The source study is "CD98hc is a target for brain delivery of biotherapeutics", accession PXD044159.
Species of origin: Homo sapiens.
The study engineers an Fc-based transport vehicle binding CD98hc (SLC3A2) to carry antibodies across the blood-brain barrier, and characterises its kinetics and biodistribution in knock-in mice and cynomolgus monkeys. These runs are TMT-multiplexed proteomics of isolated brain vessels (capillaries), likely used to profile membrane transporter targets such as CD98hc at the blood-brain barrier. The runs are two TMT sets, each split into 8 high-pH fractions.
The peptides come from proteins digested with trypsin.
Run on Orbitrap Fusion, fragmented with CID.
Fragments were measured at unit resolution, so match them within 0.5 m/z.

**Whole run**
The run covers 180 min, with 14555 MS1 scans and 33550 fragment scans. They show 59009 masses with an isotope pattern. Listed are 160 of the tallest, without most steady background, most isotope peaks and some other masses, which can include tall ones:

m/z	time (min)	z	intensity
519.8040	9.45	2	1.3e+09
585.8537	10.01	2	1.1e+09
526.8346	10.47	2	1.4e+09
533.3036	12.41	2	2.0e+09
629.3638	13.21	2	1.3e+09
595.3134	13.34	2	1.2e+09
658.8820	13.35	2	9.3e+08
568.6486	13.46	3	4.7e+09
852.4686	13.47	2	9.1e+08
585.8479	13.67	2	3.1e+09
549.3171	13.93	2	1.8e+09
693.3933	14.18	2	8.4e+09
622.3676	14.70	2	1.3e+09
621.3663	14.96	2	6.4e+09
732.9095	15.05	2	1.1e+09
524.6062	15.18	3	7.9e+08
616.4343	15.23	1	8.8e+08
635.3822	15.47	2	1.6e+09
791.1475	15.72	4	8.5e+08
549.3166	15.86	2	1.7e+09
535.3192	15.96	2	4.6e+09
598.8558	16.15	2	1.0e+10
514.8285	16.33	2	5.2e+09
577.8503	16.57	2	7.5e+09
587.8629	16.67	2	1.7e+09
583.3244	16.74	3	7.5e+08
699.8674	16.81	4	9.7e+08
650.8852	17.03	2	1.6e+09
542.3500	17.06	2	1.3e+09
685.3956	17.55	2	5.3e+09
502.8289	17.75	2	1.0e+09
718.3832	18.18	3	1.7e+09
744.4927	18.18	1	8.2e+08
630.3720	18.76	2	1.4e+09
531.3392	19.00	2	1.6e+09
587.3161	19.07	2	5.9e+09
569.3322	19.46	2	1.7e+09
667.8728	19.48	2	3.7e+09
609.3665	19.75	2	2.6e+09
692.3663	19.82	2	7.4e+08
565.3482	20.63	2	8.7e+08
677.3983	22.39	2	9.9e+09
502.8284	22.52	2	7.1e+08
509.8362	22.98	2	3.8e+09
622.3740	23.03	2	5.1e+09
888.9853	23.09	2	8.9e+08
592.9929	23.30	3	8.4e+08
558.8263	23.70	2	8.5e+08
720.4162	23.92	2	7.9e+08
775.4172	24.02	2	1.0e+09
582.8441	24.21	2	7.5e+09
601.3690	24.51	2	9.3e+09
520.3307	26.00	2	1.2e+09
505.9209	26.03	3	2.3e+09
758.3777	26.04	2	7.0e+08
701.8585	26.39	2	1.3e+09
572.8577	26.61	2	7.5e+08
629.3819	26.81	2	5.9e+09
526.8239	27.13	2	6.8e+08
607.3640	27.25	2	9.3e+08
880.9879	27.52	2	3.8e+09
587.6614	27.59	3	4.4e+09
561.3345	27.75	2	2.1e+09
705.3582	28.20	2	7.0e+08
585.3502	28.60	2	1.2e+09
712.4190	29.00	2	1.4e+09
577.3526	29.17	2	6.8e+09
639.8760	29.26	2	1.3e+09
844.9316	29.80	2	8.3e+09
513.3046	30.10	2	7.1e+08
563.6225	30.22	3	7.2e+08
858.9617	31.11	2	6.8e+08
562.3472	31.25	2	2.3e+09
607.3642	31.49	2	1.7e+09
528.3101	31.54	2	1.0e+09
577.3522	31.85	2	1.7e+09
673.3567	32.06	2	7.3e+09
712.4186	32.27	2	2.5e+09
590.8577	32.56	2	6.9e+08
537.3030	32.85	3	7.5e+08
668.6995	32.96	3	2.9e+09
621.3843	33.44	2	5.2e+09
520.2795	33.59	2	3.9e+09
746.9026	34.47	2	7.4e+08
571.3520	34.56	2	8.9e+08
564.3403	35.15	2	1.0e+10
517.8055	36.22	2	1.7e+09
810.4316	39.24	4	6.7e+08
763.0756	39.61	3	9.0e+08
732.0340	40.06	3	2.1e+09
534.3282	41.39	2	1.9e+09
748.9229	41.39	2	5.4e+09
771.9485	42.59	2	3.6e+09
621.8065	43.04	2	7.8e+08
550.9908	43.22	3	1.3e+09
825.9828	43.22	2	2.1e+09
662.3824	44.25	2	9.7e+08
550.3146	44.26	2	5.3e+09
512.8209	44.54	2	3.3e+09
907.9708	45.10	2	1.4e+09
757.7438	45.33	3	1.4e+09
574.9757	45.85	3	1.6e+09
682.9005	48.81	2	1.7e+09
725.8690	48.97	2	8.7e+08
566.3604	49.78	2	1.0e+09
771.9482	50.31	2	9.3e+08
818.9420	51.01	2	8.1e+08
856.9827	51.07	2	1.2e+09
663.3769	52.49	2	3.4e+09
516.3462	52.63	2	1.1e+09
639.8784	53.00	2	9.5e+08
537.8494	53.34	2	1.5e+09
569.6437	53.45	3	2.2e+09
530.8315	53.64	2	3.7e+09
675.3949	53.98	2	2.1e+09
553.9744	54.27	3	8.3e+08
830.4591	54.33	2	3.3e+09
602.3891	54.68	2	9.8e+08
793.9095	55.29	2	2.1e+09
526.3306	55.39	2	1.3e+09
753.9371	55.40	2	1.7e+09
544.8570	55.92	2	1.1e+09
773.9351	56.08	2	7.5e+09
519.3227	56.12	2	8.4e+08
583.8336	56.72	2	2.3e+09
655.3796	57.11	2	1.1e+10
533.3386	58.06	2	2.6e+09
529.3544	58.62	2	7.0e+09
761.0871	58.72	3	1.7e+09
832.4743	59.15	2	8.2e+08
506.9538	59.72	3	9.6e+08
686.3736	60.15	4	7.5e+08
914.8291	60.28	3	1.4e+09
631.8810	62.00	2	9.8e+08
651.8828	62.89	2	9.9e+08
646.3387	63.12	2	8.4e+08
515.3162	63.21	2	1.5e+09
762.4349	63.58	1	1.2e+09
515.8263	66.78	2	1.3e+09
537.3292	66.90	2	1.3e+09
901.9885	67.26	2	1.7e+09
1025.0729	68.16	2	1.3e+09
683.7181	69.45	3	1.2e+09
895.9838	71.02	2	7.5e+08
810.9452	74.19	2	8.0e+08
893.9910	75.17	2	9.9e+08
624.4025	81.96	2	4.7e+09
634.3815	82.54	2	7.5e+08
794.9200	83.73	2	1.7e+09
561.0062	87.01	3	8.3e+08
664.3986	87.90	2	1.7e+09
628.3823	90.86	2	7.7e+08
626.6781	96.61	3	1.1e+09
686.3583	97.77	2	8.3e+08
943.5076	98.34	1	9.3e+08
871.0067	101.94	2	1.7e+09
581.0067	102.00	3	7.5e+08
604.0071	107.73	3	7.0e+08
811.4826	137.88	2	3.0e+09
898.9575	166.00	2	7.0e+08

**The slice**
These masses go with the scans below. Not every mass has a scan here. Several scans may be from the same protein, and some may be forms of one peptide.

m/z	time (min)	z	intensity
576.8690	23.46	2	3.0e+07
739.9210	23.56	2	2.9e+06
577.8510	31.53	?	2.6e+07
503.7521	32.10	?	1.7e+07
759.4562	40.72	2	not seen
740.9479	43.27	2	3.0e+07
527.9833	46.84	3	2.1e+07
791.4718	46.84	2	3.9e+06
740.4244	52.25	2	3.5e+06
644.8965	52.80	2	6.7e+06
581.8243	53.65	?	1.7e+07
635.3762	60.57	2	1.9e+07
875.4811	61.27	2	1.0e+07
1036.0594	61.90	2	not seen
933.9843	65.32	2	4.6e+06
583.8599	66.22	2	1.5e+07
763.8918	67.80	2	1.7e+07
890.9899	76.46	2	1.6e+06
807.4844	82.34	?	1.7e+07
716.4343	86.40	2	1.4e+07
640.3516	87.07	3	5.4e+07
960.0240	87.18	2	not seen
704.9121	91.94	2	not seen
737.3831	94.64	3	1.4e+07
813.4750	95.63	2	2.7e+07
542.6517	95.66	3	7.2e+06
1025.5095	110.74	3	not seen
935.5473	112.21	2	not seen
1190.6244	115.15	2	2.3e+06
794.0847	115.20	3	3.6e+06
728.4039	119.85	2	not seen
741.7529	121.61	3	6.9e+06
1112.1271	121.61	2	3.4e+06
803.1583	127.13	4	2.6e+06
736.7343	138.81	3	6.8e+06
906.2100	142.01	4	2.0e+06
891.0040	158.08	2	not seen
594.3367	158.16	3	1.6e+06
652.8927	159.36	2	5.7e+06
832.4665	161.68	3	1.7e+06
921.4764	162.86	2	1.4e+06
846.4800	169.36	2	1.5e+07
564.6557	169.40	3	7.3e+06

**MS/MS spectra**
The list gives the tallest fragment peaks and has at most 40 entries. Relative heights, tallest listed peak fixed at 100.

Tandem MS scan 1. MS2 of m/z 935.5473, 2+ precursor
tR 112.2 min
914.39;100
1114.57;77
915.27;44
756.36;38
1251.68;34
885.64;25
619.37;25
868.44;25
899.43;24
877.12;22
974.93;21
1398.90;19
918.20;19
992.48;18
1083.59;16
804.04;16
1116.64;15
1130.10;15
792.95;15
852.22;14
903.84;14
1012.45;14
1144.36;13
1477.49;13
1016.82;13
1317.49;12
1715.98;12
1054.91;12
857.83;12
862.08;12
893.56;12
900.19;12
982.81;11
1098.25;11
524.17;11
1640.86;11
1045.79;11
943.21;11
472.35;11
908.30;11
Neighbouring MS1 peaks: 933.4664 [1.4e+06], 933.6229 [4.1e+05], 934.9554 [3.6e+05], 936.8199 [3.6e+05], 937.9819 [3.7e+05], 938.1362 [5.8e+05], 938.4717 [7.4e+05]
Interpretation: (tmt)-Q(deam)LFHPEQLITGK(tmt)
Posterior probability: 0.25
Close rivals: (tmt)-Q(deam)IFHPEQLITGK(tmt) (prob. 0.15)
The I/L forms fit the peaks equally well.
From: Tubulin alpha-1A chain (TUBA1A, Q71U36) (or a close relative), if the peptide is right
Annotated peaks, assuming the first: 472.35 is b2; 619.37 is b3; 756.36 is b4; 1114.57 is y8; 1251.68 is y9; 1398.90 is y10

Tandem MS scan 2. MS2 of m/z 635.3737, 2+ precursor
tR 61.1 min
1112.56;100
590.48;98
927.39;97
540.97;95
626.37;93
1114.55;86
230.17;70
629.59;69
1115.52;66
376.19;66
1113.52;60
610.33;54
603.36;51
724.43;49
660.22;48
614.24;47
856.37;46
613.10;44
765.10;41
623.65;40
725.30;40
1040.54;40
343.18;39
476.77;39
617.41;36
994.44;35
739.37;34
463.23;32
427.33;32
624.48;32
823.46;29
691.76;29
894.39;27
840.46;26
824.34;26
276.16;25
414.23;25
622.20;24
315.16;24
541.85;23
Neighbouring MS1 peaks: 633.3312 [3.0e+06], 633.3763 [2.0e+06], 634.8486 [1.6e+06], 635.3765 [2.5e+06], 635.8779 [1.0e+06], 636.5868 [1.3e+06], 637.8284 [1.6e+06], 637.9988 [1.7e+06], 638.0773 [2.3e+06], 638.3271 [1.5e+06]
Interpretation: (tmt)-ISTEFSK(tmt)
Posterior probability: 0.98
Close rivals: -
From: E3 ubiquitin-protein ligase TRIM4 (TRIM4, Q9C037)
Annotated peaks: 315.16 is a1; 343.18 is b1; 376.19 is y1; 463.23 is y2; 610.33 is y3; 626.37 is precursor-18^2+; 660.22 is b4; 739.37 is y4; 823.46 is y5-17; 840.46 is y5; 894.39 is b6; 927.39 is y6

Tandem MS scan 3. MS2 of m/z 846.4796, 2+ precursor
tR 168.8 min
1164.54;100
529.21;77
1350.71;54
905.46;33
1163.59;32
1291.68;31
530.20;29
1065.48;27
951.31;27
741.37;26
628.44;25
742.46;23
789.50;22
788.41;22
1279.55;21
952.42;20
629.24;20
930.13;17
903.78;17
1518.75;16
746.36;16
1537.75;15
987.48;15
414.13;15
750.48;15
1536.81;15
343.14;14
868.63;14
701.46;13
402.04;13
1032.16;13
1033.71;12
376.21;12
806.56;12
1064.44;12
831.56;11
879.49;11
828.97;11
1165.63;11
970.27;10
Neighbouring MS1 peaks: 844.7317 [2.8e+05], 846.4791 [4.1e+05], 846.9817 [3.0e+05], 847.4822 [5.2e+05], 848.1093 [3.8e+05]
Interpretation: (tmt)-LADVLYSGLENIR
Posterior probability: 0.99
Close rivals: -
From: Laminin subunit alpha-1 (LAMA1, P25391)
Annotated peaks: 343.14 is b1; 402.04 is y3; 414.13 is b2; 529.21 is b3; 530.20 is b3 isotope; 628.44 is b4; 701.46 is y6; 741.37 is b5; 788.41 is y7; 951.31 is y8; 952.42 is y8 isotope; 1064.44 is y9; 1163.59 is y10

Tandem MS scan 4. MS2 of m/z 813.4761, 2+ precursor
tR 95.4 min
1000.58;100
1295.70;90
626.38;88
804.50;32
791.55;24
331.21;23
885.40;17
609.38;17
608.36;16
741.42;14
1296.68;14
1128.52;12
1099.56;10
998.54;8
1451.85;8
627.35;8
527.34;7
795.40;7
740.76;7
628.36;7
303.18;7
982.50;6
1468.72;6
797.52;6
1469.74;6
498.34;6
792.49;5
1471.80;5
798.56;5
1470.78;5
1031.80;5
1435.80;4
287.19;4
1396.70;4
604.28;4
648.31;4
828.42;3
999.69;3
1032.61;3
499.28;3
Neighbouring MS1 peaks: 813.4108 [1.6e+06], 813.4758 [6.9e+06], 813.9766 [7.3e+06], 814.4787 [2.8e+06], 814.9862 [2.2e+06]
Interpretation: (tmt)-TPVTLGSDQPLLR
Posterior probability: 0.99
Close rivals: -
From: Laminin subunit alpha-1 (LAMA1, P25391)
Annotated peaks: 303.18 is a1; 331.21 is b1; 498.34 is y4; 527.34 is b3; 608.36 is y5-18; 609.38 is y5-17; 626.38 is y5; 627.35 is y5 isotope; 628.36 is b4; 648.31 is y12^2+; 741.42 is y6 or b5; 804.50 is precursor-18^2+; 828.42 is y7; 885.40 is y8; 982.50 is b8-18; 998.54 is y9; 999.69 is y9 isotope; 1000.58 is b8; 1099.56 is y10; 1128.52 is b9; 1295.70 is y12; 1296.68 is y12 isotope; 1451.85 is b12

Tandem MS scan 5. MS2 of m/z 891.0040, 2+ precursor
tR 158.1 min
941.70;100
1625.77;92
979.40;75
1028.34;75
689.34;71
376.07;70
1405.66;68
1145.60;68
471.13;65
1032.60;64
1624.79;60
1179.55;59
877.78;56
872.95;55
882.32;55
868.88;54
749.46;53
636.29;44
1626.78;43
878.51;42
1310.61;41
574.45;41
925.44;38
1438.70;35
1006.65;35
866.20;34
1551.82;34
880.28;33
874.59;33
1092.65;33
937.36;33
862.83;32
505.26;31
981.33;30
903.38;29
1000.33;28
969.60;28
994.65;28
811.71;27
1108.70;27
Interpretation: (tmt)-LQMSITEIMEK(tmt)
Posterior probability: 0.99
Close rivals: -
From: Laminin subunit alpha-1 (LAMA1, P25391)
Annotated peaks: 376.07 is y1; 471.13 is b2; 505.26 is y2; 636.29 is y3; 689.34 is b4; 749.46 is y4; 878.51 is y5; 882.32 is precursor-18^2+; 903.38 is b6; 979.40 is y6; 1032.60 is b7; 1092.65 is y7; 1145.60 is b8; 1179.55 is y8; 1310.61 is y9; 1405.66 is b10; 1438.70 is y10

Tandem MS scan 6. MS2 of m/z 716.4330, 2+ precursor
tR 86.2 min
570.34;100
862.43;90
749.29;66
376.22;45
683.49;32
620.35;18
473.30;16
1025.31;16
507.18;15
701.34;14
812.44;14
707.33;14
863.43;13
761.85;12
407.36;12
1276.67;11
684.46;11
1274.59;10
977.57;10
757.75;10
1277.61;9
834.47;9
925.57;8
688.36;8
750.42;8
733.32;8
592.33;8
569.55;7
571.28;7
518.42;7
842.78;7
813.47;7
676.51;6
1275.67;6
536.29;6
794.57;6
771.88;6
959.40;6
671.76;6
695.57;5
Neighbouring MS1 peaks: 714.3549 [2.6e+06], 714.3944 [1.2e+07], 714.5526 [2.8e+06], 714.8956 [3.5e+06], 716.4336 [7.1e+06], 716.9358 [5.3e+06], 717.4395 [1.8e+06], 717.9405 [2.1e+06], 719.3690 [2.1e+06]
Interpretation: (tmt)-GGYIELPPK(tmt)
Posterior probability: 0.99
Close rivals: -
From: Laminin subunit alpha-1 (LAMA1, P25391)
Annotated peaks: 376.22 is y1; 473.30 is y2; 507.18 is b3; 570.34 is y3; 571.28 is y3 isotope; 592.33 is a4; 620.35 is b4; 683.49 is y4; 684.46 is y4 isotope; 707.33 is precursor-18^2+; 749.29 is b5; 750.42 is b5 isotope; 794.57 is y5-18; 812.44 is y5; 813.47 is y5 isotope; 834.47 is a6; 862.43 is b6; 863.43 is b6 isotope; 925.57 is y6; 959.40 is b7

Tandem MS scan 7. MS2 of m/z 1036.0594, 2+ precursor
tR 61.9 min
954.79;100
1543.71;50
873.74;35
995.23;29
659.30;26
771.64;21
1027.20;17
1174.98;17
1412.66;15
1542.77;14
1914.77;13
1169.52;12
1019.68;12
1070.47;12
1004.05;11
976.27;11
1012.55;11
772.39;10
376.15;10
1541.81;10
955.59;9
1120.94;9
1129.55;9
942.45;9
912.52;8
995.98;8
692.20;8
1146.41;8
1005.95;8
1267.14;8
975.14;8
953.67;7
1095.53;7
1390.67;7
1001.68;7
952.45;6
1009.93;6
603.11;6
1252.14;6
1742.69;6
Interpretation: (tmt)-HGNQYIQVNEPWK(tmt)
Posterior probability: 0.90
Close rivals: -
From: Methionine--tRNA ligase, cytoplasmic (MARS1, P56192)
Annotated peaks: 376.15 is y1; 659.30 is y3; 942.45 is b6; 1001.68 is y6; 1027.20 is precursor-18^2+; 1070.47 is b7; 1129.55 is y7; 1169.52 is b8; 1412.66 is b10

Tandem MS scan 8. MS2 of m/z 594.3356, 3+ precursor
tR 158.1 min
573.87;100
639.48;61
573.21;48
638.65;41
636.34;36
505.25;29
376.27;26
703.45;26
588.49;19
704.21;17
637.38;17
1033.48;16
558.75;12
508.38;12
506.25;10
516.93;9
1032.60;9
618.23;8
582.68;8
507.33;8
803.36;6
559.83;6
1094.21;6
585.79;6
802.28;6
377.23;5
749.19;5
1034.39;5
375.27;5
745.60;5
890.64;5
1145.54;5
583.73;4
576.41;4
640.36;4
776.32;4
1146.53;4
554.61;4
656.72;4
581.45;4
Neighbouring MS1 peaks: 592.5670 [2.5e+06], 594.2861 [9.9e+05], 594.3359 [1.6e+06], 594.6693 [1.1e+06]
Same neutral mass as scan 5, at another charge and at about the same time. Recurring here: that scan's b7, b8, y1, y2 and y3.
Interpretation: (tmt)-LQMSITEIMEK(tmt)
Posterior probability: 0.99
Close rivals: -
From: Laminin subunit alpha-1 (LAMA1, P25391)
Annotated peaks: 375.27 is y4^2+; 376.27 is y1; 377.23 is y1 isotope; 505.25 is y2; 506.25 is y2 isotope; 516.93 is b7^2+; 573.21 is b8^2+; 581.45 is y8-18^2+; 588.49 is precursor-18^3+; 618.23 is y3-18; 636.34 is y3; 637.38 is y3 isotope; 638.65 is b9^2+; 703.45 is b10^2+; 802.28 is b5; 1032.60 is b7; 1145.54 is b8; 1146.53 is b8 isotope

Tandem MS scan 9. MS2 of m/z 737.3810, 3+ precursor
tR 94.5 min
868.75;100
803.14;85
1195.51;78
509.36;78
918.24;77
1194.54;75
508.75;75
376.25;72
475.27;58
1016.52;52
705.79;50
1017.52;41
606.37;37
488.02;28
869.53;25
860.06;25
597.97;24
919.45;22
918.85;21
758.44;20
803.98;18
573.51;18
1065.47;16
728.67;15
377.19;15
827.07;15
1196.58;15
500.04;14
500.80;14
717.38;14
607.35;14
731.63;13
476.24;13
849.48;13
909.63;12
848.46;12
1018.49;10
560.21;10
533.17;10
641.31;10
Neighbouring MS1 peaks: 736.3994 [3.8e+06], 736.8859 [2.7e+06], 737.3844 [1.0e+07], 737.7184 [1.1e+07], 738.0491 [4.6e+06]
Interpretation: (tmt)-EITNAC(cam)FEPANQMVK(tmt)
Posterior probability: 0.99
Close rivals: -
From: Tubulin alpha-1A chain (TUBA1A, Q71U36) (or a close relative)
Annotated peaks: 376.25 is y1; 377.19 is y1 isotope; 475.27 is y2; 476.24 is y2 isotope; 508.75 is y7^2+; 533.17 is b7^2+; 573.51 is y8^2+; 597.97 is b8^2+; 606.37 is y3; 607.35 is y3 isotope; 717.38 is y4-17; 731.63 is precursor-18^3+; 758.44 is b5; 803.14 is b12^2+; 848.46 is y5; 868.75 is b13^2+; 918.24 is b14^2+; 919.45 is y6; 1016.52 is y7; 1017.52 is y7 isotope; 1065.47 is b7; 1194.54 is b8

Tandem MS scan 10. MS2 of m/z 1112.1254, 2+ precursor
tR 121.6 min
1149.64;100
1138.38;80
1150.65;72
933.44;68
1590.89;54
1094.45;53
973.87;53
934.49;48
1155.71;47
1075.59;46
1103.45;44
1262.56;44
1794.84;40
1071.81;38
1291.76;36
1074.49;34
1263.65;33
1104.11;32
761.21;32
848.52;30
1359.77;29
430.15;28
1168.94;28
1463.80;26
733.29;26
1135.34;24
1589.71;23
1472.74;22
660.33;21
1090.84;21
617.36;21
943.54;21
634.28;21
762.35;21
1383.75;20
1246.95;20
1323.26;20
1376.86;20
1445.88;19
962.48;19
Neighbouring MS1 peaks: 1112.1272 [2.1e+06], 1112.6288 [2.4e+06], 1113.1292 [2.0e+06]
Interpretation: (tmt)-TVTETSLLSESLVSNGK(tmt)
Posterior probability: 0.99
Close rivals: -
From: Laminin subunit alpha-1 (LAMA1, P25391)
Annotated peaks: 430.15 is b2; 634.28 is y4; 660.33 is b4; 733.29 is y5; 761.21 is b5; 848.52 is b6; 933.44 is y7; 934.49 is y7 isotope; 943.54 is b7-18; 1074.49 is b8; 1149.64 is y9; 1150.65 is y9 isotope; 1262.56 is y10; 1263.65 is y10 isotope; 1472.74 is b12-18; 1589.71 is b13

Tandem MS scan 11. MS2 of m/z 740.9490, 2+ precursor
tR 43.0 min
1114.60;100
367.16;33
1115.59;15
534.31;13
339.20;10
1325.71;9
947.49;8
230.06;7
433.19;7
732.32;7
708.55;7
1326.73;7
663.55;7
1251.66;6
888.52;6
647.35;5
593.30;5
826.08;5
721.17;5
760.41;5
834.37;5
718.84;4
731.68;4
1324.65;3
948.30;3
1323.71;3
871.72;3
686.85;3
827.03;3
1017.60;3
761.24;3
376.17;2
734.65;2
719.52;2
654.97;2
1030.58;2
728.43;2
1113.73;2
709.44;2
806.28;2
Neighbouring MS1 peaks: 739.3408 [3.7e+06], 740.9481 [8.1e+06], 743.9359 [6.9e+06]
Interpretation: (tmt)-HPEQLITGK(tmt)
Posterior probability: 0.99
Close rivals: -
From: Tubulin alpha-1A chain (TUBA1A, Q71U36) (or a close relative)
Annotated peaks: 339.20 is a1; 367.16 is b1; 376.17 is y1; 433.19 is y2; 534.31 is y3; 593.30 is b3; 647.35 is y4; 760.41 is y5; 761.24 is y5 isotope; 834.37 is b5; 888.52 is y6; 947.49 is b6; 948.30 is b6 isotope; 1017.60 is y7; 1030.58 is b7-18; 1114.60 is y8; 1115.59 is y8 isotope

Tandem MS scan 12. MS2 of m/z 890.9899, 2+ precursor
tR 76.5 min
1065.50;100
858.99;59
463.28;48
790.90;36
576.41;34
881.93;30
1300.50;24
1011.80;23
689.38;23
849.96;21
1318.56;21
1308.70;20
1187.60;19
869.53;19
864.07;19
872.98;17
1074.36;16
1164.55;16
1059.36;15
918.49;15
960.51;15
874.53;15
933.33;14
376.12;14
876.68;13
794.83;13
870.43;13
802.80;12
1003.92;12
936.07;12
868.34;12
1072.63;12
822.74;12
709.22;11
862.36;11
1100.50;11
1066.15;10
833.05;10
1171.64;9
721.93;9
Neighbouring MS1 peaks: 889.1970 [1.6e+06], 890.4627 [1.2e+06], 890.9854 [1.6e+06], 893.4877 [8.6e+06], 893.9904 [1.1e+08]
Interpretation: (tmt)-HNIAGTTHSGAEK(tmt)
Posterior probability: 0.65
Close rivals: -
From: Tyrosine-protein phosphatase non-receptor type 12 (PTPN12, Q05209), if the peptide is right
Annotated peaks: 376.12 is y1; 576.41 is y3; 881.93 is precursor-18^2+; 1059.36 is y8; 1187.60 is y10 or b10-18; 1300.50 is y11

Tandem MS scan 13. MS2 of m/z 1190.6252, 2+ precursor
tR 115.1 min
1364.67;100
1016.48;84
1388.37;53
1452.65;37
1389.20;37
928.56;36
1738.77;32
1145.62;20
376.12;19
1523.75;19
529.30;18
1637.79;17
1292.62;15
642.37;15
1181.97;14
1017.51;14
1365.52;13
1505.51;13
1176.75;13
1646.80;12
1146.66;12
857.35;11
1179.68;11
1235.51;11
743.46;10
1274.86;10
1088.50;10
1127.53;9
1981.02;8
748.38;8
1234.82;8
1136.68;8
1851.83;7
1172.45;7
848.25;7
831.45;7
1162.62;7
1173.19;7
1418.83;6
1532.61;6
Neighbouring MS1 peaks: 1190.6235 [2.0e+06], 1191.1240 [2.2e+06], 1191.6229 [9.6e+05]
Compared with scan 9, this peptide measures about 170.11 Da heavier. Recurring here: scan 9's y1 and y7. Moved by the same mass: scan 9's b5 to 928.56 (b7 here), b7 to 1235.51 (b9 here), b8 to 1364.67 (b10 here).
Interpretation: (tmt)-VAEITNAC(cam)FEPANQMVK(tmt)
Posterior probability: 0.99
Close rivals: -
From: Tubulin alpha-1A chain (TUBA1A, Q71U36) (or a close relative)
Annotated peaks: 376.12 is y1; 529.30 is b3; 642.37 is b4; 743.46 is b5; 831.45 is y5-17; 857.35 is b6; 928.56 is b7; 1016.48 is y7; 1017.51 is y7 isotope; 1088.50 is b8; 1127.53 is y8-18; 1145.62 is y8; 1146.66 is y8 isotope; 1235.51 is b9; 1292.62 is y9; 1364.67 is b10; 1365.52 is b10 isotope; 1452.65 is y10; 1523.75 is y11; 1532.61 is b12; 1637.79 is y12; 1646.80 is b13; 1738.77 is y13; 1851.83 is y14; 1981.02 is y15

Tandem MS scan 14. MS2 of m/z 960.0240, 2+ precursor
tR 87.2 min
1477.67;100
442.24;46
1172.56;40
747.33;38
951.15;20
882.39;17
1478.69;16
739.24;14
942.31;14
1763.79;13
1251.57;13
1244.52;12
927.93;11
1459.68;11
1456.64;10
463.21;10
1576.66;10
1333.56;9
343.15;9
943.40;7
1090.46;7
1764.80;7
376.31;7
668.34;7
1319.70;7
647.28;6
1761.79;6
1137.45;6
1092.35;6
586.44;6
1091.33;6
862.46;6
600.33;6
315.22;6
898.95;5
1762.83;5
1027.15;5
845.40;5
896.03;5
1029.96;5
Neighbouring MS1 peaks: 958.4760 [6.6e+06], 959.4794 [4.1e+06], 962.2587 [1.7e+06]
Interpretation: (tmt)-LVPENFQDFHSK(tmt)
Posterior probability: 0.99
Close rivals: -
From: Laminin subunit alpha-1 (LAMA1, P25391)
Annotated peaks: 315.22 is a1; 343.15 is b1; 376.31 is y1; 442.24 is b2; 463.21 is y2; 600.33 is y3; 668.34 is b4; 739.24 is y10^2+; 747.33 is y4; 845.40 is y5-17; 862.46 is y5; 951.15 is precursor-18^2+; 1137.45 is y7; 1172.56 is b8; 1251.57 is y8; 1319.70 is b9; 1456.64 is b10; 1459.68 is y10-18; 1477.67 is y10; 1478.69 is y10 isotope; 1576.66 is y11

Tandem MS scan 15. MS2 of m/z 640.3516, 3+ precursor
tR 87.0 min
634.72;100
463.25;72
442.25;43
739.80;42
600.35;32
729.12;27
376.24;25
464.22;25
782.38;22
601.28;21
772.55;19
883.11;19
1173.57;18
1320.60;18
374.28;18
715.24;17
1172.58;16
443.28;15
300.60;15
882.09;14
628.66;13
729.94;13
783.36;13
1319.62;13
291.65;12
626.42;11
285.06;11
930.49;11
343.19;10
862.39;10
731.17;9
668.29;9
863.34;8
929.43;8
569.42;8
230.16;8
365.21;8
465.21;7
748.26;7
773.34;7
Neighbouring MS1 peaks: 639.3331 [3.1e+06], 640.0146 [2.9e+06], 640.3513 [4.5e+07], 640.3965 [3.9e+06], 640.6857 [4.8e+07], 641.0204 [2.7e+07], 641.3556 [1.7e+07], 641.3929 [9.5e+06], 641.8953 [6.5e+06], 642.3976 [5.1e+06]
The same neutral mass as scan 14, in a different charge state and at about the same time. Shared peaks include that scan's b2, b4, b8, b9, y1, y2, y3 and y5.
Interpretation: (tmt)-LVPENFQDFHSK(tmt)
Posterior probability: 0.99
Close rivals: -
From: Laminin subunit alpha-1 (LAMA1, P25391)
Annotated peaks: 300.60 is y3^2+; 343.19 is b1; 365.21 is y4-18^2+; 374.28 is y4^2+; 376.24 is y1; 442.25 is b2; 443.28 is b2 isotope; 463.25 is y2; 464.22 is y2 isotope; 569.42 is y7^2+; 600.35 is y3; 626.42 is y8^2+; 634.72 is precursor-18^3+; 668.29 is b4; 729.12 is b10^2+; 739.80 is y10^2+; 772.55 is b11^2+; 782.38 is b5; 783.36 is b5 isotope; 862.39 is y5; 929.43 is b6; 1172.58 is b8; 1319.62 is b9

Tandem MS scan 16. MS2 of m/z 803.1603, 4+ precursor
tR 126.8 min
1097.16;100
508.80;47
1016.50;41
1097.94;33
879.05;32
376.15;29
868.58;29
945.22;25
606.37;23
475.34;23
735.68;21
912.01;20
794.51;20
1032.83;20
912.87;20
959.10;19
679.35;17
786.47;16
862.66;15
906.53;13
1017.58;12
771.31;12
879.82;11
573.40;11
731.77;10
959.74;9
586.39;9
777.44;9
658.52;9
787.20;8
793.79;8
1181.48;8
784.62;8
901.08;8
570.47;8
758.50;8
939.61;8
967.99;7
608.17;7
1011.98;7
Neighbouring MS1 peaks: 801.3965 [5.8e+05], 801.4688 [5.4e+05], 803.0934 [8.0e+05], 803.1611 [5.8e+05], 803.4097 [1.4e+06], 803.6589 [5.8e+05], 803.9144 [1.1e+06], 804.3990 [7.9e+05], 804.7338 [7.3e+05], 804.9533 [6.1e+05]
Interpretation: (tmt)-AYHEQLSVAEITNAC(cam)FEPANQMVK(tmt) at M+1
Posterior probability: 0.90
Close rivals: -
From: Tubulin alpha-1A chain (TUBA1A, Q71U36) (or a close relative)
Annotated peaks: 376.15 is y1; 475.34 is y2; 508.80 is y7^2+; 573.40 is y8^2+ or a3; 606.37 is y3; 679.35 is b10^2+; 777.44 is b12-18^2+; 786.47 is b12^2+; 879.05 is b14^2+; 959.10 is b15^2+; 1016.50 is y7; 1017.58 is y7 isotope; 1032.83 is b16^2+; 1097.16 is b17^2+; 1181.48 is b19^2+

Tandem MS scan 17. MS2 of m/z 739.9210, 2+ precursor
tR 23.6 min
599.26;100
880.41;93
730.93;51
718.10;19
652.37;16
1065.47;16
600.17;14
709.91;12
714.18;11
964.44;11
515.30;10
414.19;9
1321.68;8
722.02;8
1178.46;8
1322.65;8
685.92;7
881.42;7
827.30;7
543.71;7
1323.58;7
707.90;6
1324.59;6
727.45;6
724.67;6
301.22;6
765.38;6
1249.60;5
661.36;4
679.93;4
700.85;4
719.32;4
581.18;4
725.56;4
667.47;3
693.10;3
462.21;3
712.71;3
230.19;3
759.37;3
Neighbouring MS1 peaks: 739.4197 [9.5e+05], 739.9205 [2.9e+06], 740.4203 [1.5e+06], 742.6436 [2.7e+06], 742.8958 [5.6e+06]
Interpretation: (tmt)-ALTHIDHSLSR
Posterior probability: 0.99
Close rivals: -
From: Methionine--tRNA ligase, cytoplasmic (MARS1, P56192)
Annotated peaks: 301.22 is b1; 414.19 is b2; 462.21 is y4; 515.30 is b3; 581.18 is y5-18; 599.26 is y5; 600.17 is y5 isotope; 652.37 is b4; 714.18 is y6; 730.93 is precursor-18^2+; 765.38 is b5; 827.30 is y7; 880.41 is b6; 881.42 is b6 isotope; 964.44 is y8; 1065.47 is y9; 1178.46 is y10

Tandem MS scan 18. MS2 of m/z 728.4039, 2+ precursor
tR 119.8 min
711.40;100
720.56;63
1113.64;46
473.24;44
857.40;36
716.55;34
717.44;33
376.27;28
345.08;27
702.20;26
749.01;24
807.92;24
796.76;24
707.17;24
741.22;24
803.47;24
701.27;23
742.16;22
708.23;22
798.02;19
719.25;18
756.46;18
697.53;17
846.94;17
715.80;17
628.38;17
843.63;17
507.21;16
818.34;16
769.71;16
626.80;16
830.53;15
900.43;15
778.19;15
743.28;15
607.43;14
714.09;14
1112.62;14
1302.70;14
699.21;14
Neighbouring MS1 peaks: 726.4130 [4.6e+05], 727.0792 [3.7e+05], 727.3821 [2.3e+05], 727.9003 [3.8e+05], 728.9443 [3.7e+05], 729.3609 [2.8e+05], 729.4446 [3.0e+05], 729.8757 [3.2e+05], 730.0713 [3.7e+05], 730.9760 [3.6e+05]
Interpretation: unassigned

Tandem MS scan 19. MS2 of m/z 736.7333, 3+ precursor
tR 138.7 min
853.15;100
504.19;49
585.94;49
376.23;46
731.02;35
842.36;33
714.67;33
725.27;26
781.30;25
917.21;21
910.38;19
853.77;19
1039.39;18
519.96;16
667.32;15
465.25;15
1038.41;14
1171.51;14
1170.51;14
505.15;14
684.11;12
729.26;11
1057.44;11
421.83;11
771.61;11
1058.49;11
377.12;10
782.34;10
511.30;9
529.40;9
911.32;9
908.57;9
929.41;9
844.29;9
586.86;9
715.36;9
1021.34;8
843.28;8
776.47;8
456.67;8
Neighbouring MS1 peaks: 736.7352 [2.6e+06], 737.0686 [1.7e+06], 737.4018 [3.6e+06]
Interpretation: (tmt)-AAEDLLSQIQENYQK(tmt)
Posterior probability: 0.99
Close rivals: -
From: Laminin subunit alpha-1 (LAMA1, P25391)
Annotated peaks: 376.23 is y1; 377.12 is y1 isotope; 465.25 is b7^2+; 504.19 is y2; 505.15 is y2 isotope; 529.40 is b8^2+; 585.94 is b9^2+; 667.32 is y3; 684.11 is y9^2+; 714.67 is b11^2+; 729.26 is b5; 771.61 is b12^2+; 781.30 is y4; 782.34 is y4 isotope; 842.36 is b6; 843.28 is b6 isotope; 853.15 is b13^2+; 910.38 is y5; 911.32 is y5 isotope; 929.41 is b7; 1038.41 is y6; 1057.44 is b8; 1170.51 is b9

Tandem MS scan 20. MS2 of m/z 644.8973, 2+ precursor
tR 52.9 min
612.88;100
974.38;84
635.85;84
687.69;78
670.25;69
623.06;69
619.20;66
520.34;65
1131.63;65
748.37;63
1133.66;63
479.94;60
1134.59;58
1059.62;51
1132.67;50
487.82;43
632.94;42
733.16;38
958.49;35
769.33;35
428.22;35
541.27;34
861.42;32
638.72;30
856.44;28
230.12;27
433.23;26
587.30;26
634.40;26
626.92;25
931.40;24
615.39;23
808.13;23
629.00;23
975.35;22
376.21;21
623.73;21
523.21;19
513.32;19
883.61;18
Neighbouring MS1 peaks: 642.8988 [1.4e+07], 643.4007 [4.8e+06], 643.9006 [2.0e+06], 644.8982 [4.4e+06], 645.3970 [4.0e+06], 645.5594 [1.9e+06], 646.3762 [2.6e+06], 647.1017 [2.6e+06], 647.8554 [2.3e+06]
Interpretation: (tmt)-PTIEVSGK(tmt)
Posterior probability: 0.99
Close rivals: -
From: Glutathione reductase, mitochondrial (GSR, P00390)
Annotated peaks: 376.21 is y1; 428.22 is b2; 433.23 is y2; 513.32 is a3; 520.34 is y3; 523.21 is b3-18; 541.27 is b3; 619.20 is y4; 635.85 is precursor-18^2+; 670.25 is b4; 748.37 is y5; 769.33 is b5; 856.44 is b6; 861.42 is y6

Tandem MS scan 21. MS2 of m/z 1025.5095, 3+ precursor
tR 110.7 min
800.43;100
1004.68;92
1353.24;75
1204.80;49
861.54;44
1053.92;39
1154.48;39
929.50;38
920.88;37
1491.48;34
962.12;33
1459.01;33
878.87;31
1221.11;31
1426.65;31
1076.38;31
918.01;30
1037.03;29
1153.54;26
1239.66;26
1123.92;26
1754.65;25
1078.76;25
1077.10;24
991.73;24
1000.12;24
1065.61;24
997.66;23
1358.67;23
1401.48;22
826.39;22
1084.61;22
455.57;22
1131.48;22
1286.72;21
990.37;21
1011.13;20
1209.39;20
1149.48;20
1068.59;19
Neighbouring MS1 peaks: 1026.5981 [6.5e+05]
Interpretation: (tmt)-EIYGINFSPNGYHIATGSGDNTC(cam)K(tmt) at M+1
Posterior probability: 0.20
Close rivals: (tmt)-EIYGINFSPNGYHIATGSGDN(deam)TC(cam)K(tmt) (prob. 0.05)
From: U4/U6 small nuclear ribonucleoprotein Prp4 (PRPF4, O43172), if the peptide is right
Annotated peaks, assuming the first: 861.54 is b13^2+; 918.01 is b14^2+; 1004.68 is y17^2+; 1076.38 is b18^2+; 1153.54 is b8; 1239.66 is y10

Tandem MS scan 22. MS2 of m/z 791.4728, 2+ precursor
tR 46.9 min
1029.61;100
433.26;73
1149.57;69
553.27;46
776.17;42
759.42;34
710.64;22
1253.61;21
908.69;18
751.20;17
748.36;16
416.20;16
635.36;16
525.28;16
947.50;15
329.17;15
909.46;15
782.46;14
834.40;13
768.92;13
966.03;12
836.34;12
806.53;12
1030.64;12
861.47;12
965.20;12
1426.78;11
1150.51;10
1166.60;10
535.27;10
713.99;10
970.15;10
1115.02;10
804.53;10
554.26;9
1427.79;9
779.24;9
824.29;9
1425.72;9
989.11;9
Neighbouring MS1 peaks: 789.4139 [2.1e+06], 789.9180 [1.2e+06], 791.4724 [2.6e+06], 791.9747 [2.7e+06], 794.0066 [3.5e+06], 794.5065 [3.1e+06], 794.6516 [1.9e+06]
Interpretation: (tmt)-VSHPALLSDGK(tmt)
Posterior probability: 0.99
Close rivals: -
From: Laminin subunit alpha-1 (LAMA1, P25391)
Annotated peaks: 329.17 is b1; 416.20 is b2; 433.26 is y2; 525.28 is a3; 535.27 is b3-18; 553.27 is b3; 554.26 is b3 isotope; 635.36 is y4; 748.36 is y5; 782.46 is precursor-18^2+; 834.40 is b6; 861.47 is y6; 947.50 is b7; 1029.61 is y8; 1030.64 is y8 isotope; 1149.57 is b9; 1150.51 is b9 isotope; 1166.60 is y9; 1253.61 is y10

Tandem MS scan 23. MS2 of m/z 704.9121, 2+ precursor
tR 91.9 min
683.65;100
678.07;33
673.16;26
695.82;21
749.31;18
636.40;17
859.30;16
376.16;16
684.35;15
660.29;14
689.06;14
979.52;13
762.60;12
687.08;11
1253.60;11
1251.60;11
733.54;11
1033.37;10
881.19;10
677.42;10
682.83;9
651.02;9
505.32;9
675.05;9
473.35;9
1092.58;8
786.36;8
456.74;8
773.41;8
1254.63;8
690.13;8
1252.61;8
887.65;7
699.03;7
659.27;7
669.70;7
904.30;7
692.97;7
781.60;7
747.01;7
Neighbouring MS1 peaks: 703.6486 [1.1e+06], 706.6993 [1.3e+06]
Compared with scan 8, the neutral mass is about 372.18 Da lighter. Recurring here: that scan's y1, y2 and y3. Moved by the same mass: that scan's b7 to 660.29 (b4 here), b8 to 773.41 (b5 here).
Interpretation: (tmt)-SITEIMEK(tmt)
Posterior probability: 0.99
Close rivals: -
From: Laminin subunit alpha-1 (LAMA1, P25391)
Annotated peaks: 376.16 is y1; 505.32 is y2; 636.40 is y3; 660.29 is b4; 695.82 is precursor-18^2+; 749.31 is y4; 773.41 is b5; 904.30 is b6; 979.52 is y6; 1033.37 is b7; 1092.58 is y7

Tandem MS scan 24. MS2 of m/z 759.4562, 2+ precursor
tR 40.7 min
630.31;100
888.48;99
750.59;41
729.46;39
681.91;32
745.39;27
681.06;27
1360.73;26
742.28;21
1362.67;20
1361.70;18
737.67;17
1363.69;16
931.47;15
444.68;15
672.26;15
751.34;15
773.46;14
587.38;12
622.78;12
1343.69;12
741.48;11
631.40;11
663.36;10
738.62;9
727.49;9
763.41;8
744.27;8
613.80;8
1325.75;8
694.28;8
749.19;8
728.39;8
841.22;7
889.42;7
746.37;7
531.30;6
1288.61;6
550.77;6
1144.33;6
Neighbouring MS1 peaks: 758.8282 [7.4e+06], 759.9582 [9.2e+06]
Interpretation: (tmt)-K(tmt)GEDVLGSVR
Posterior probability: 0.99
Close rivals: -
From: Methionine--tRNA ligase, cytoplasmic (MARS1, P56192)
Annotated peaks: 531.30 is y5; 550.77 is b6^2+; 587.38 is b1; 630.31 is y6; 631.40 is y6 isotope; 745.39 is y7; 746.37 is y7 isotope; 750.59 is precursor-18^2+; 773.46 is b3; 888.48 is b4; 889.42 is b4 isotope; 931.47 is y9; 1325.75 is b9-18; 1343.69 is b9

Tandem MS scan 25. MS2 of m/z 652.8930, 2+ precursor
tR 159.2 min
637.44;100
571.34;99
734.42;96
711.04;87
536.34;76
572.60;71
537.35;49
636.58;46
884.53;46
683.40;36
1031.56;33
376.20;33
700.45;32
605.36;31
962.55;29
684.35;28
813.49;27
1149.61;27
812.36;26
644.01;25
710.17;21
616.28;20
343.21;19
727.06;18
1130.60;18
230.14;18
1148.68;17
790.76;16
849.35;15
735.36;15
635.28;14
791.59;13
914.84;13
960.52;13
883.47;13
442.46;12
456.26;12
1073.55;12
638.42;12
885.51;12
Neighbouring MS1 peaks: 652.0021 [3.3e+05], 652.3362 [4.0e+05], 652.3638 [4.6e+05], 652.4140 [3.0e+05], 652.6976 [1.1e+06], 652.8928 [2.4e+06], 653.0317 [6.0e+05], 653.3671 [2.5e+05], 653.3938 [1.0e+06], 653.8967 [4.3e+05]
Interpretation: (tmt)-LLDELAFVR
Posterior probability: 0.99
Close rivals: -
From: Alpha-internexin (INA, Q16352)
Annotated peaks: 343.21 is b1; 456.26 is b2; 571.34 is b3; 605.36 is y5; 644.01 is precursor-18^2+; 700.45 is b4; 734.42 is y6; 735.36 is y6 isotope; 813.49 is b5; 849.35 is y7; 884.53 is b6; 885.51 is b6 isotope; 962.55 is y8; 1031.56 is b7; 1130.60 is b8

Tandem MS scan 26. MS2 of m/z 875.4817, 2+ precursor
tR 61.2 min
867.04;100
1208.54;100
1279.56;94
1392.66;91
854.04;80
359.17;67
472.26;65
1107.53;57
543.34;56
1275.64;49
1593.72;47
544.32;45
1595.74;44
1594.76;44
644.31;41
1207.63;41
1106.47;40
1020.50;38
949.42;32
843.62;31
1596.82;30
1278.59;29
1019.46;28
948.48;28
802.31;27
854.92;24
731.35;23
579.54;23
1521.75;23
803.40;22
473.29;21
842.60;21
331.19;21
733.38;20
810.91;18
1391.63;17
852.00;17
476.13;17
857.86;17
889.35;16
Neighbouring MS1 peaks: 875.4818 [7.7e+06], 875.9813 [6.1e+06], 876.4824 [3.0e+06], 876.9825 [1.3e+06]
Interpretation: (tmt)-ELATSASQSAVSTLR
Posterior probability: 0.99
Close rivals: -
From: Laminin subunit alpha-1 (LAMA1, P25391)
Annotated peaks: 331.19 is a1; 359.17 is b1; 472.26 is b2; 473.29 is b2 isotope; 476.13 is y4; 543.34 is b3; 644.31 is b4; 731.35 is b5; 733.38 is y7; 802.31 is b6; 889.35 is b7; 948.48 is y9; 1019.46 is y10; 1106.47 is y11; 1207.63 is y12; 1278.59 is y13; 1391.63 is y14

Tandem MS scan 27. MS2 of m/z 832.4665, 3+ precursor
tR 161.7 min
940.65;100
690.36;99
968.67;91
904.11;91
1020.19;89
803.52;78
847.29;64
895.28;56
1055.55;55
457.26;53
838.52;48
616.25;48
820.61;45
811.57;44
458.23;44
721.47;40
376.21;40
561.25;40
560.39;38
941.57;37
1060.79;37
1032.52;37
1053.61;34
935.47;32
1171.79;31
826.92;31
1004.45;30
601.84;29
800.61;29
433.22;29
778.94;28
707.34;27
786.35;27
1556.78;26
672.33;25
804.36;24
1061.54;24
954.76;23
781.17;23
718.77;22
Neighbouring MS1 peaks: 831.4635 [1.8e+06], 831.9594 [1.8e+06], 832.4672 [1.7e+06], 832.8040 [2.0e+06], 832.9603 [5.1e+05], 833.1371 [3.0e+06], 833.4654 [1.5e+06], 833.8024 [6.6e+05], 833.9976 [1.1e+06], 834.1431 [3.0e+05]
Interpretation: (tmt)-GAVPPSIQDLTDHDLFAIK(tmt)
Posterior probability: 0.90
Close rivals: -
From: Splicing factor, arginine/serine-rich 19 (SCAF1, Q9H7N4)
Annotated peaks: 376.21 is y1; 457.26 is b3; 560.39 is y3; 690.36 is y4-17; 707.34 is y4; 781.17 is b13^2+; 803.52 is y5-17; 804.36 is y5-17 isotope; 820.61 is y5; 838.52 is b14^2+; 895.28 is b15^2+; 935.47 is y6; 968.67 is b16^2+; 1004.45 is b17^2+; 1020.19 is y16^2+; 1055.55 is y7-17; 1060.79 is b18^2+

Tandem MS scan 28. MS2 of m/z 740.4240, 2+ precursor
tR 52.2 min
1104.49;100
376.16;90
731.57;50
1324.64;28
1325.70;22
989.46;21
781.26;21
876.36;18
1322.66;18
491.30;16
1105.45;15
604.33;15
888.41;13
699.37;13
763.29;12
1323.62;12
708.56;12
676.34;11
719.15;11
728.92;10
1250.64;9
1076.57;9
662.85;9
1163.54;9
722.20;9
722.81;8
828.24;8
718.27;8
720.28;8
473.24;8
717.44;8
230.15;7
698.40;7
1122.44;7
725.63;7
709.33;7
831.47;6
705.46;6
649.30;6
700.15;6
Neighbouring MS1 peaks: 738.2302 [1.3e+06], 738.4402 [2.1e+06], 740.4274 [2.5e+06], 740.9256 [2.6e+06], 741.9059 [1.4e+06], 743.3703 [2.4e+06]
Interpretation: (tmt)-SSSTGNLLDK(tmt)
Posterior probability: 0.99
Close rivals: -
From: BAR/IMD domain-containing adapter protein 2 (BAIAP2, Q9UQB8)
Annotated peaks: 376.16 is y1 or a2; 491.30 is y2 or b3; 604.33 is y3; 649.30 is b5; 699.37 is y4-18; 717.44 is y4; 731.57 is precursor-18^2+; 763.29 is b6; 831.47 is y5; 876.36 is b7; 888.41 is y6; 989.46 is y7 or b8; 1076.57 is y8; 1104.49 is b9; 1105.45 is b9 isotope; 1163.54 is y9

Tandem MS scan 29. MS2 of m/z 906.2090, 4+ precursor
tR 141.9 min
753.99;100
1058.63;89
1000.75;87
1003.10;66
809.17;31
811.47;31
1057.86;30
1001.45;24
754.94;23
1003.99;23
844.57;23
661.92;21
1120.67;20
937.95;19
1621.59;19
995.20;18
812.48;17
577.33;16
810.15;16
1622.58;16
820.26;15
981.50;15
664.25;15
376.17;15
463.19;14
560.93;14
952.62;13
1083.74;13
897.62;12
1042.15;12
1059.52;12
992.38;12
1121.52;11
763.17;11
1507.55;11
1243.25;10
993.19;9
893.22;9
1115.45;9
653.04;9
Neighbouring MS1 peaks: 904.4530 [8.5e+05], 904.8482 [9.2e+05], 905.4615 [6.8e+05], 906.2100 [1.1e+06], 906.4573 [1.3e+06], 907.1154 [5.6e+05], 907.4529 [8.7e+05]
Interpretation: (tmt)-TPSTMENDSSNLDPSQAPSLAQPLVFSNSK(tmt) at M+1
Posterior probability: 0.85
Close rivals: -
From: Ubiquitin-associated protein 2-like (UBAP2L, Q14157)
Annotated peaks: 376.17 is y1; 463.19 is y2; 560.93 is y8^2+; 577.33 is y3; 664.25 is y4; 753.99 is b12^2+; 809.17 is y13^2+; 811.47 is y5; 812.48 is y5 isotope; 844.57 is y14^2+; 1000.75 is y17^2+; 1003.10 is b17^2+; 1057.86 is y18^2+; 1120.67 is y8; 1121.52 is y8 isotope; 1621.59 is b13; 1622.58 is b13 isotope

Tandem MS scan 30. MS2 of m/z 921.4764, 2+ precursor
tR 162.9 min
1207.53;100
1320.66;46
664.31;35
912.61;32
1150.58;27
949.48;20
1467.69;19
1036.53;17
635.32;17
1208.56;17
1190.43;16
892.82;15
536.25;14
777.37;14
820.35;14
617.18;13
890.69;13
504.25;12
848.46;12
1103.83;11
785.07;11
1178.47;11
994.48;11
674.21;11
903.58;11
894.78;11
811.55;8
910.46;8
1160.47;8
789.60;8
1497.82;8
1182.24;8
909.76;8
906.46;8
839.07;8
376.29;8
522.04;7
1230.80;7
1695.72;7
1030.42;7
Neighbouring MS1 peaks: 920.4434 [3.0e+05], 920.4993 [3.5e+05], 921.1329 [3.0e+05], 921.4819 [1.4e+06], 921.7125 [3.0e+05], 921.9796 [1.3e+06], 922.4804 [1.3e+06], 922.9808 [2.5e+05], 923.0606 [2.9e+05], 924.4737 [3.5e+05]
Interpretation: none found

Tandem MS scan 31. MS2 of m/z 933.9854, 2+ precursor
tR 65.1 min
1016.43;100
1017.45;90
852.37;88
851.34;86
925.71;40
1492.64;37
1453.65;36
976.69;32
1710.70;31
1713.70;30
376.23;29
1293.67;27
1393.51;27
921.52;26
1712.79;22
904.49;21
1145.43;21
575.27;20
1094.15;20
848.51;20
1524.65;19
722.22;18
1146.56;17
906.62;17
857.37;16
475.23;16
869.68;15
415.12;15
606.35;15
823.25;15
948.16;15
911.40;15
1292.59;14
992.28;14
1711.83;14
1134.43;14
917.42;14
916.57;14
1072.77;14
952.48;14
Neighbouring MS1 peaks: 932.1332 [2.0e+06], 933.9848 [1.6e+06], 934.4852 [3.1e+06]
Relative to scan 9, the neutral mass is about 343.16 Da lighter. The peaks in common include that scan's y1, y2, y3, y5 and y7. Shifted by that mass: that scan's b5 to 415.12 (b2 here), b7 to 722.22 (b4 here), b8 to 851.34 (b5 here).
Interpretation: (tmt)-NAC(cam)FEPANQMVK(tmt)
Posterior probability: 0.99
Close rivals: -
From: Tubulin alpha-1A chain (TUBA1A, Q71U36) (or a close relative)
Annotated peaks: 376.23 is y1; 415.12 is b2; 475.23 is y2; 575.27 is b3; 606.35 is y3; 722.22 is b4; 823.25 is a5; 848.51 is y5; 851.34 is b5; 948.16 is b6; 1016.43 is y7; 1145.43 is y8; 1146.56 is y8 isotope; 1292.59 is y9

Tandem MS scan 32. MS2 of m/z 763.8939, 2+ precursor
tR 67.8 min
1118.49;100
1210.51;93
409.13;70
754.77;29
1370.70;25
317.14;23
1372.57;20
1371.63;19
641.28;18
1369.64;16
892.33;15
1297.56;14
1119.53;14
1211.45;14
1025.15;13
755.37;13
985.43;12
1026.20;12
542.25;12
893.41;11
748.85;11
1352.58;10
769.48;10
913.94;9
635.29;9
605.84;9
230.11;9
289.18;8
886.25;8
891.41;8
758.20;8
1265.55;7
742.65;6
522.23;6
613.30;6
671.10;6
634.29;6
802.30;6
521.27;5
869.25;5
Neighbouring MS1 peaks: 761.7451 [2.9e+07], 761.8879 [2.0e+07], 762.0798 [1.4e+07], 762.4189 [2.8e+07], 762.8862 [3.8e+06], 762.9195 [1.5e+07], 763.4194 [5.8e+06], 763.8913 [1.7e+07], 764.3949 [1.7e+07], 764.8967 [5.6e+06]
Interpretation: (tmt)-SPQVQSFDFSR
Posterior probability: 0.99
Close rivals: -
From: Laminin subunit alpha-1 (LAMA1, P25391)
Annotated peaks: 289.18 is a1; 317.14 is b1; 409.13 is y3; 542.25 is b3; 605.84 is y10^2+; 613.30 is a4; 641.28 is b4; 671.10 is y5; 754.77 is precursor-18^2+; 758.20 is y6; 769.48 is b5; 869.25 is y7-17; 886.25 is y7; 985.43 is y8; 1118.49 is b8; 1119.53 is b8 isotope; 1210.51 is y10; 1211.45 is y10 isotope; 1265.55 is b9; 1352.58 is b10

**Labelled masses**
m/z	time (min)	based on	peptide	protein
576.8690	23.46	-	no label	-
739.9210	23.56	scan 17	(tmt)-ALTHIDHSLSR	MARS1
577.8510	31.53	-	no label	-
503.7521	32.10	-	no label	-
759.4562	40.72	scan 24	(tmt)-K(tmt)GEDVLGSVR	MARS1
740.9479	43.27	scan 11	(tmt)-HPEQLITGK(tmt)	TUBA1A (or a close relative)
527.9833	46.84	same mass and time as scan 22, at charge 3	(tmt)-VSHPALLSDGK(tmt)	LAMA1
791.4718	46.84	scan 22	(tmt)-VSHPALLSDGK(tmt)	LAMA1
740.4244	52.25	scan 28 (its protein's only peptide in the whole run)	(tmt)-SSSTGNLLDK(tmt)	BAIAP2 (rests on one peptide)
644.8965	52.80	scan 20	(tmt)-PTIEVSGK(tmt)	GSR
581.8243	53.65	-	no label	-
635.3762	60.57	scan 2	(tmt)-ISTEFSK(tmt)	TRIM4
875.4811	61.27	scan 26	(tmt)-ELATSASQSAVSTLR	LAMA1
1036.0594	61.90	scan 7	(tmt)-HGNQYIQVNEPWK(tmt)	MARS1
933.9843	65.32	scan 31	(tmt)-NAC(cam)FEPANQMVK(tmt)	TUBA1A (or a close relative)
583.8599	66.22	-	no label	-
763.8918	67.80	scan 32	(tmt)-SPQVQSFDFSR	LAMA1
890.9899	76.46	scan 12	(tmt)-HNIAGTTHSGAEK(tmt) (uncertain)	PTPN12, if the peptide is right
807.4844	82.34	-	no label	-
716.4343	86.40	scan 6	(tmt)-GGYIELPPK(tmt)	LAMA1
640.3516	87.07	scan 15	(tmt)-LVPENFQDFHSK(tmt)	LAMA1
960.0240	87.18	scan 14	(tmt)-LVPENFQDFHSK(tmt)	LAMA1
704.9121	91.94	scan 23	(tmt)-SITEIMEK(tmt)	LAMA1
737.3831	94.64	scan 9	(tmt)-EITNAC(cam)FEPANQMVK(tmt)	TUBA1A (or a close relative)
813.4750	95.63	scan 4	(tmt)-TPVTLGSDQPLLR	LAMA1
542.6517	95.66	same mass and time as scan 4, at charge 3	(tmt)-TPVTLGSDQPLLR	LAMA1
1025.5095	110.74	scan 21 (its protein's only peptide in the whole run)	(tmt)-EIYGINFSPNGYHIATGSGDNTC(cam)K(tmt) at M+1 (only a guess)	PRPF4, if the peptide is right (rests on one peptide)
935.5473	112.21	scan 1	(tmt)-Q(deam)LFHPEQLITGK(tmt) (only a guess)	TUBA1A (or a close relative), if the peptide is right
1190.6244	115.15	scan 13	(tmt)-VAEITNAC(cam)FEPANQMVK(tmt)	TUBA1A (or a close relative)
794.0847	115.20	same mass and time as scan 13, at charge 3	(tmt)-VAEITNAC(cam)FEPANQMVK(tmt)	TUBA1A (or a close relative)
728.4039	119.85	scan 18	no label	-
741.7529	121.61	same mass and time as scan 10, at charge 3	(tmt)-TVTETSLLSESLVSNGK(tmt)	LAMA1
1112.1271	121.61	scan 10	(tmt)-TVTETSLLSESLVSNGK(tmt)	LAMA1
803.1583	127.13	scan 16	(tmt)-AYHEQLSVAEITNAC(cam)FEPANQMVK(tmt) at M+1	TUBA1A (or a close relative)
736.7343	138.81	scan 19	(tmt)-AAEDLLSQIQENYQK(tmt)	LAMA1
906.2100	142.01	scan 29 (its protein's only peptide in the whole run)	(tmt)-TPSTMENDSSNLDPSQAPSLAQPLVFSNSK(tmt) at M+1	UBAP2L (rests on one peptide)
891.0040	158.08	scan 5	(tmt)-LQMSITEIMEK(tmt)	LAMA1
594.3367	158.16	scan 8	(tmt)-LQMSITEIMEK(tmt)	LAMA1
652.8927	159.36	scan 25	(tmt)-LLDELAFVR	INA
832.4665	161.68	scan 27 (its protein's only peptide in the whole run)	(tmt)-GAVPPSIQDLTDHDLFAIK(tmt)	SCAF1 (rests on one peptide)
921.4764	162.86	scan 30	no label	-
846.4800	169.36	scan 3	(tmt)-LADVLYSGLENIR	LAMA1
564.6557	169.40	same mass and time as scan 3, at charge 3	(tmt)-LADVLYSGLENIR	LAMA1

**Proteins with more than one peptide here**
- Scans 3, 4, 5, 6, 8, 10, 14, 15, 19, 22, 23, 26 and 32: 11 peptides of Laminin subunit alpha-1 (LAMA1, P25391). These scans cover residues 640-651, 1168-1180, 1664-1674, 1724-1738, 1881-1893, 1926-1942, 2013-2027, 2494-2502, 2786-2796 and 3048-3058 of its 3075 residues.
- Scans 7, 17 and 24: 3 peptides of Methionine--tRNA ligase, cytoplasmic (MARS1, P56192). These scans cover residues 109-118, 120-130 and 714-726 of its 900 residues.
- Scans 9, 11, 13, 16 and 31: 5 peptides of Tubulin alpha-1A chain (TUBA1A, Q71U36). These scans cover residues 88-96 and 281-304 of its 451 residues. Each could also come from a close relative. Scan 1 may belong here too.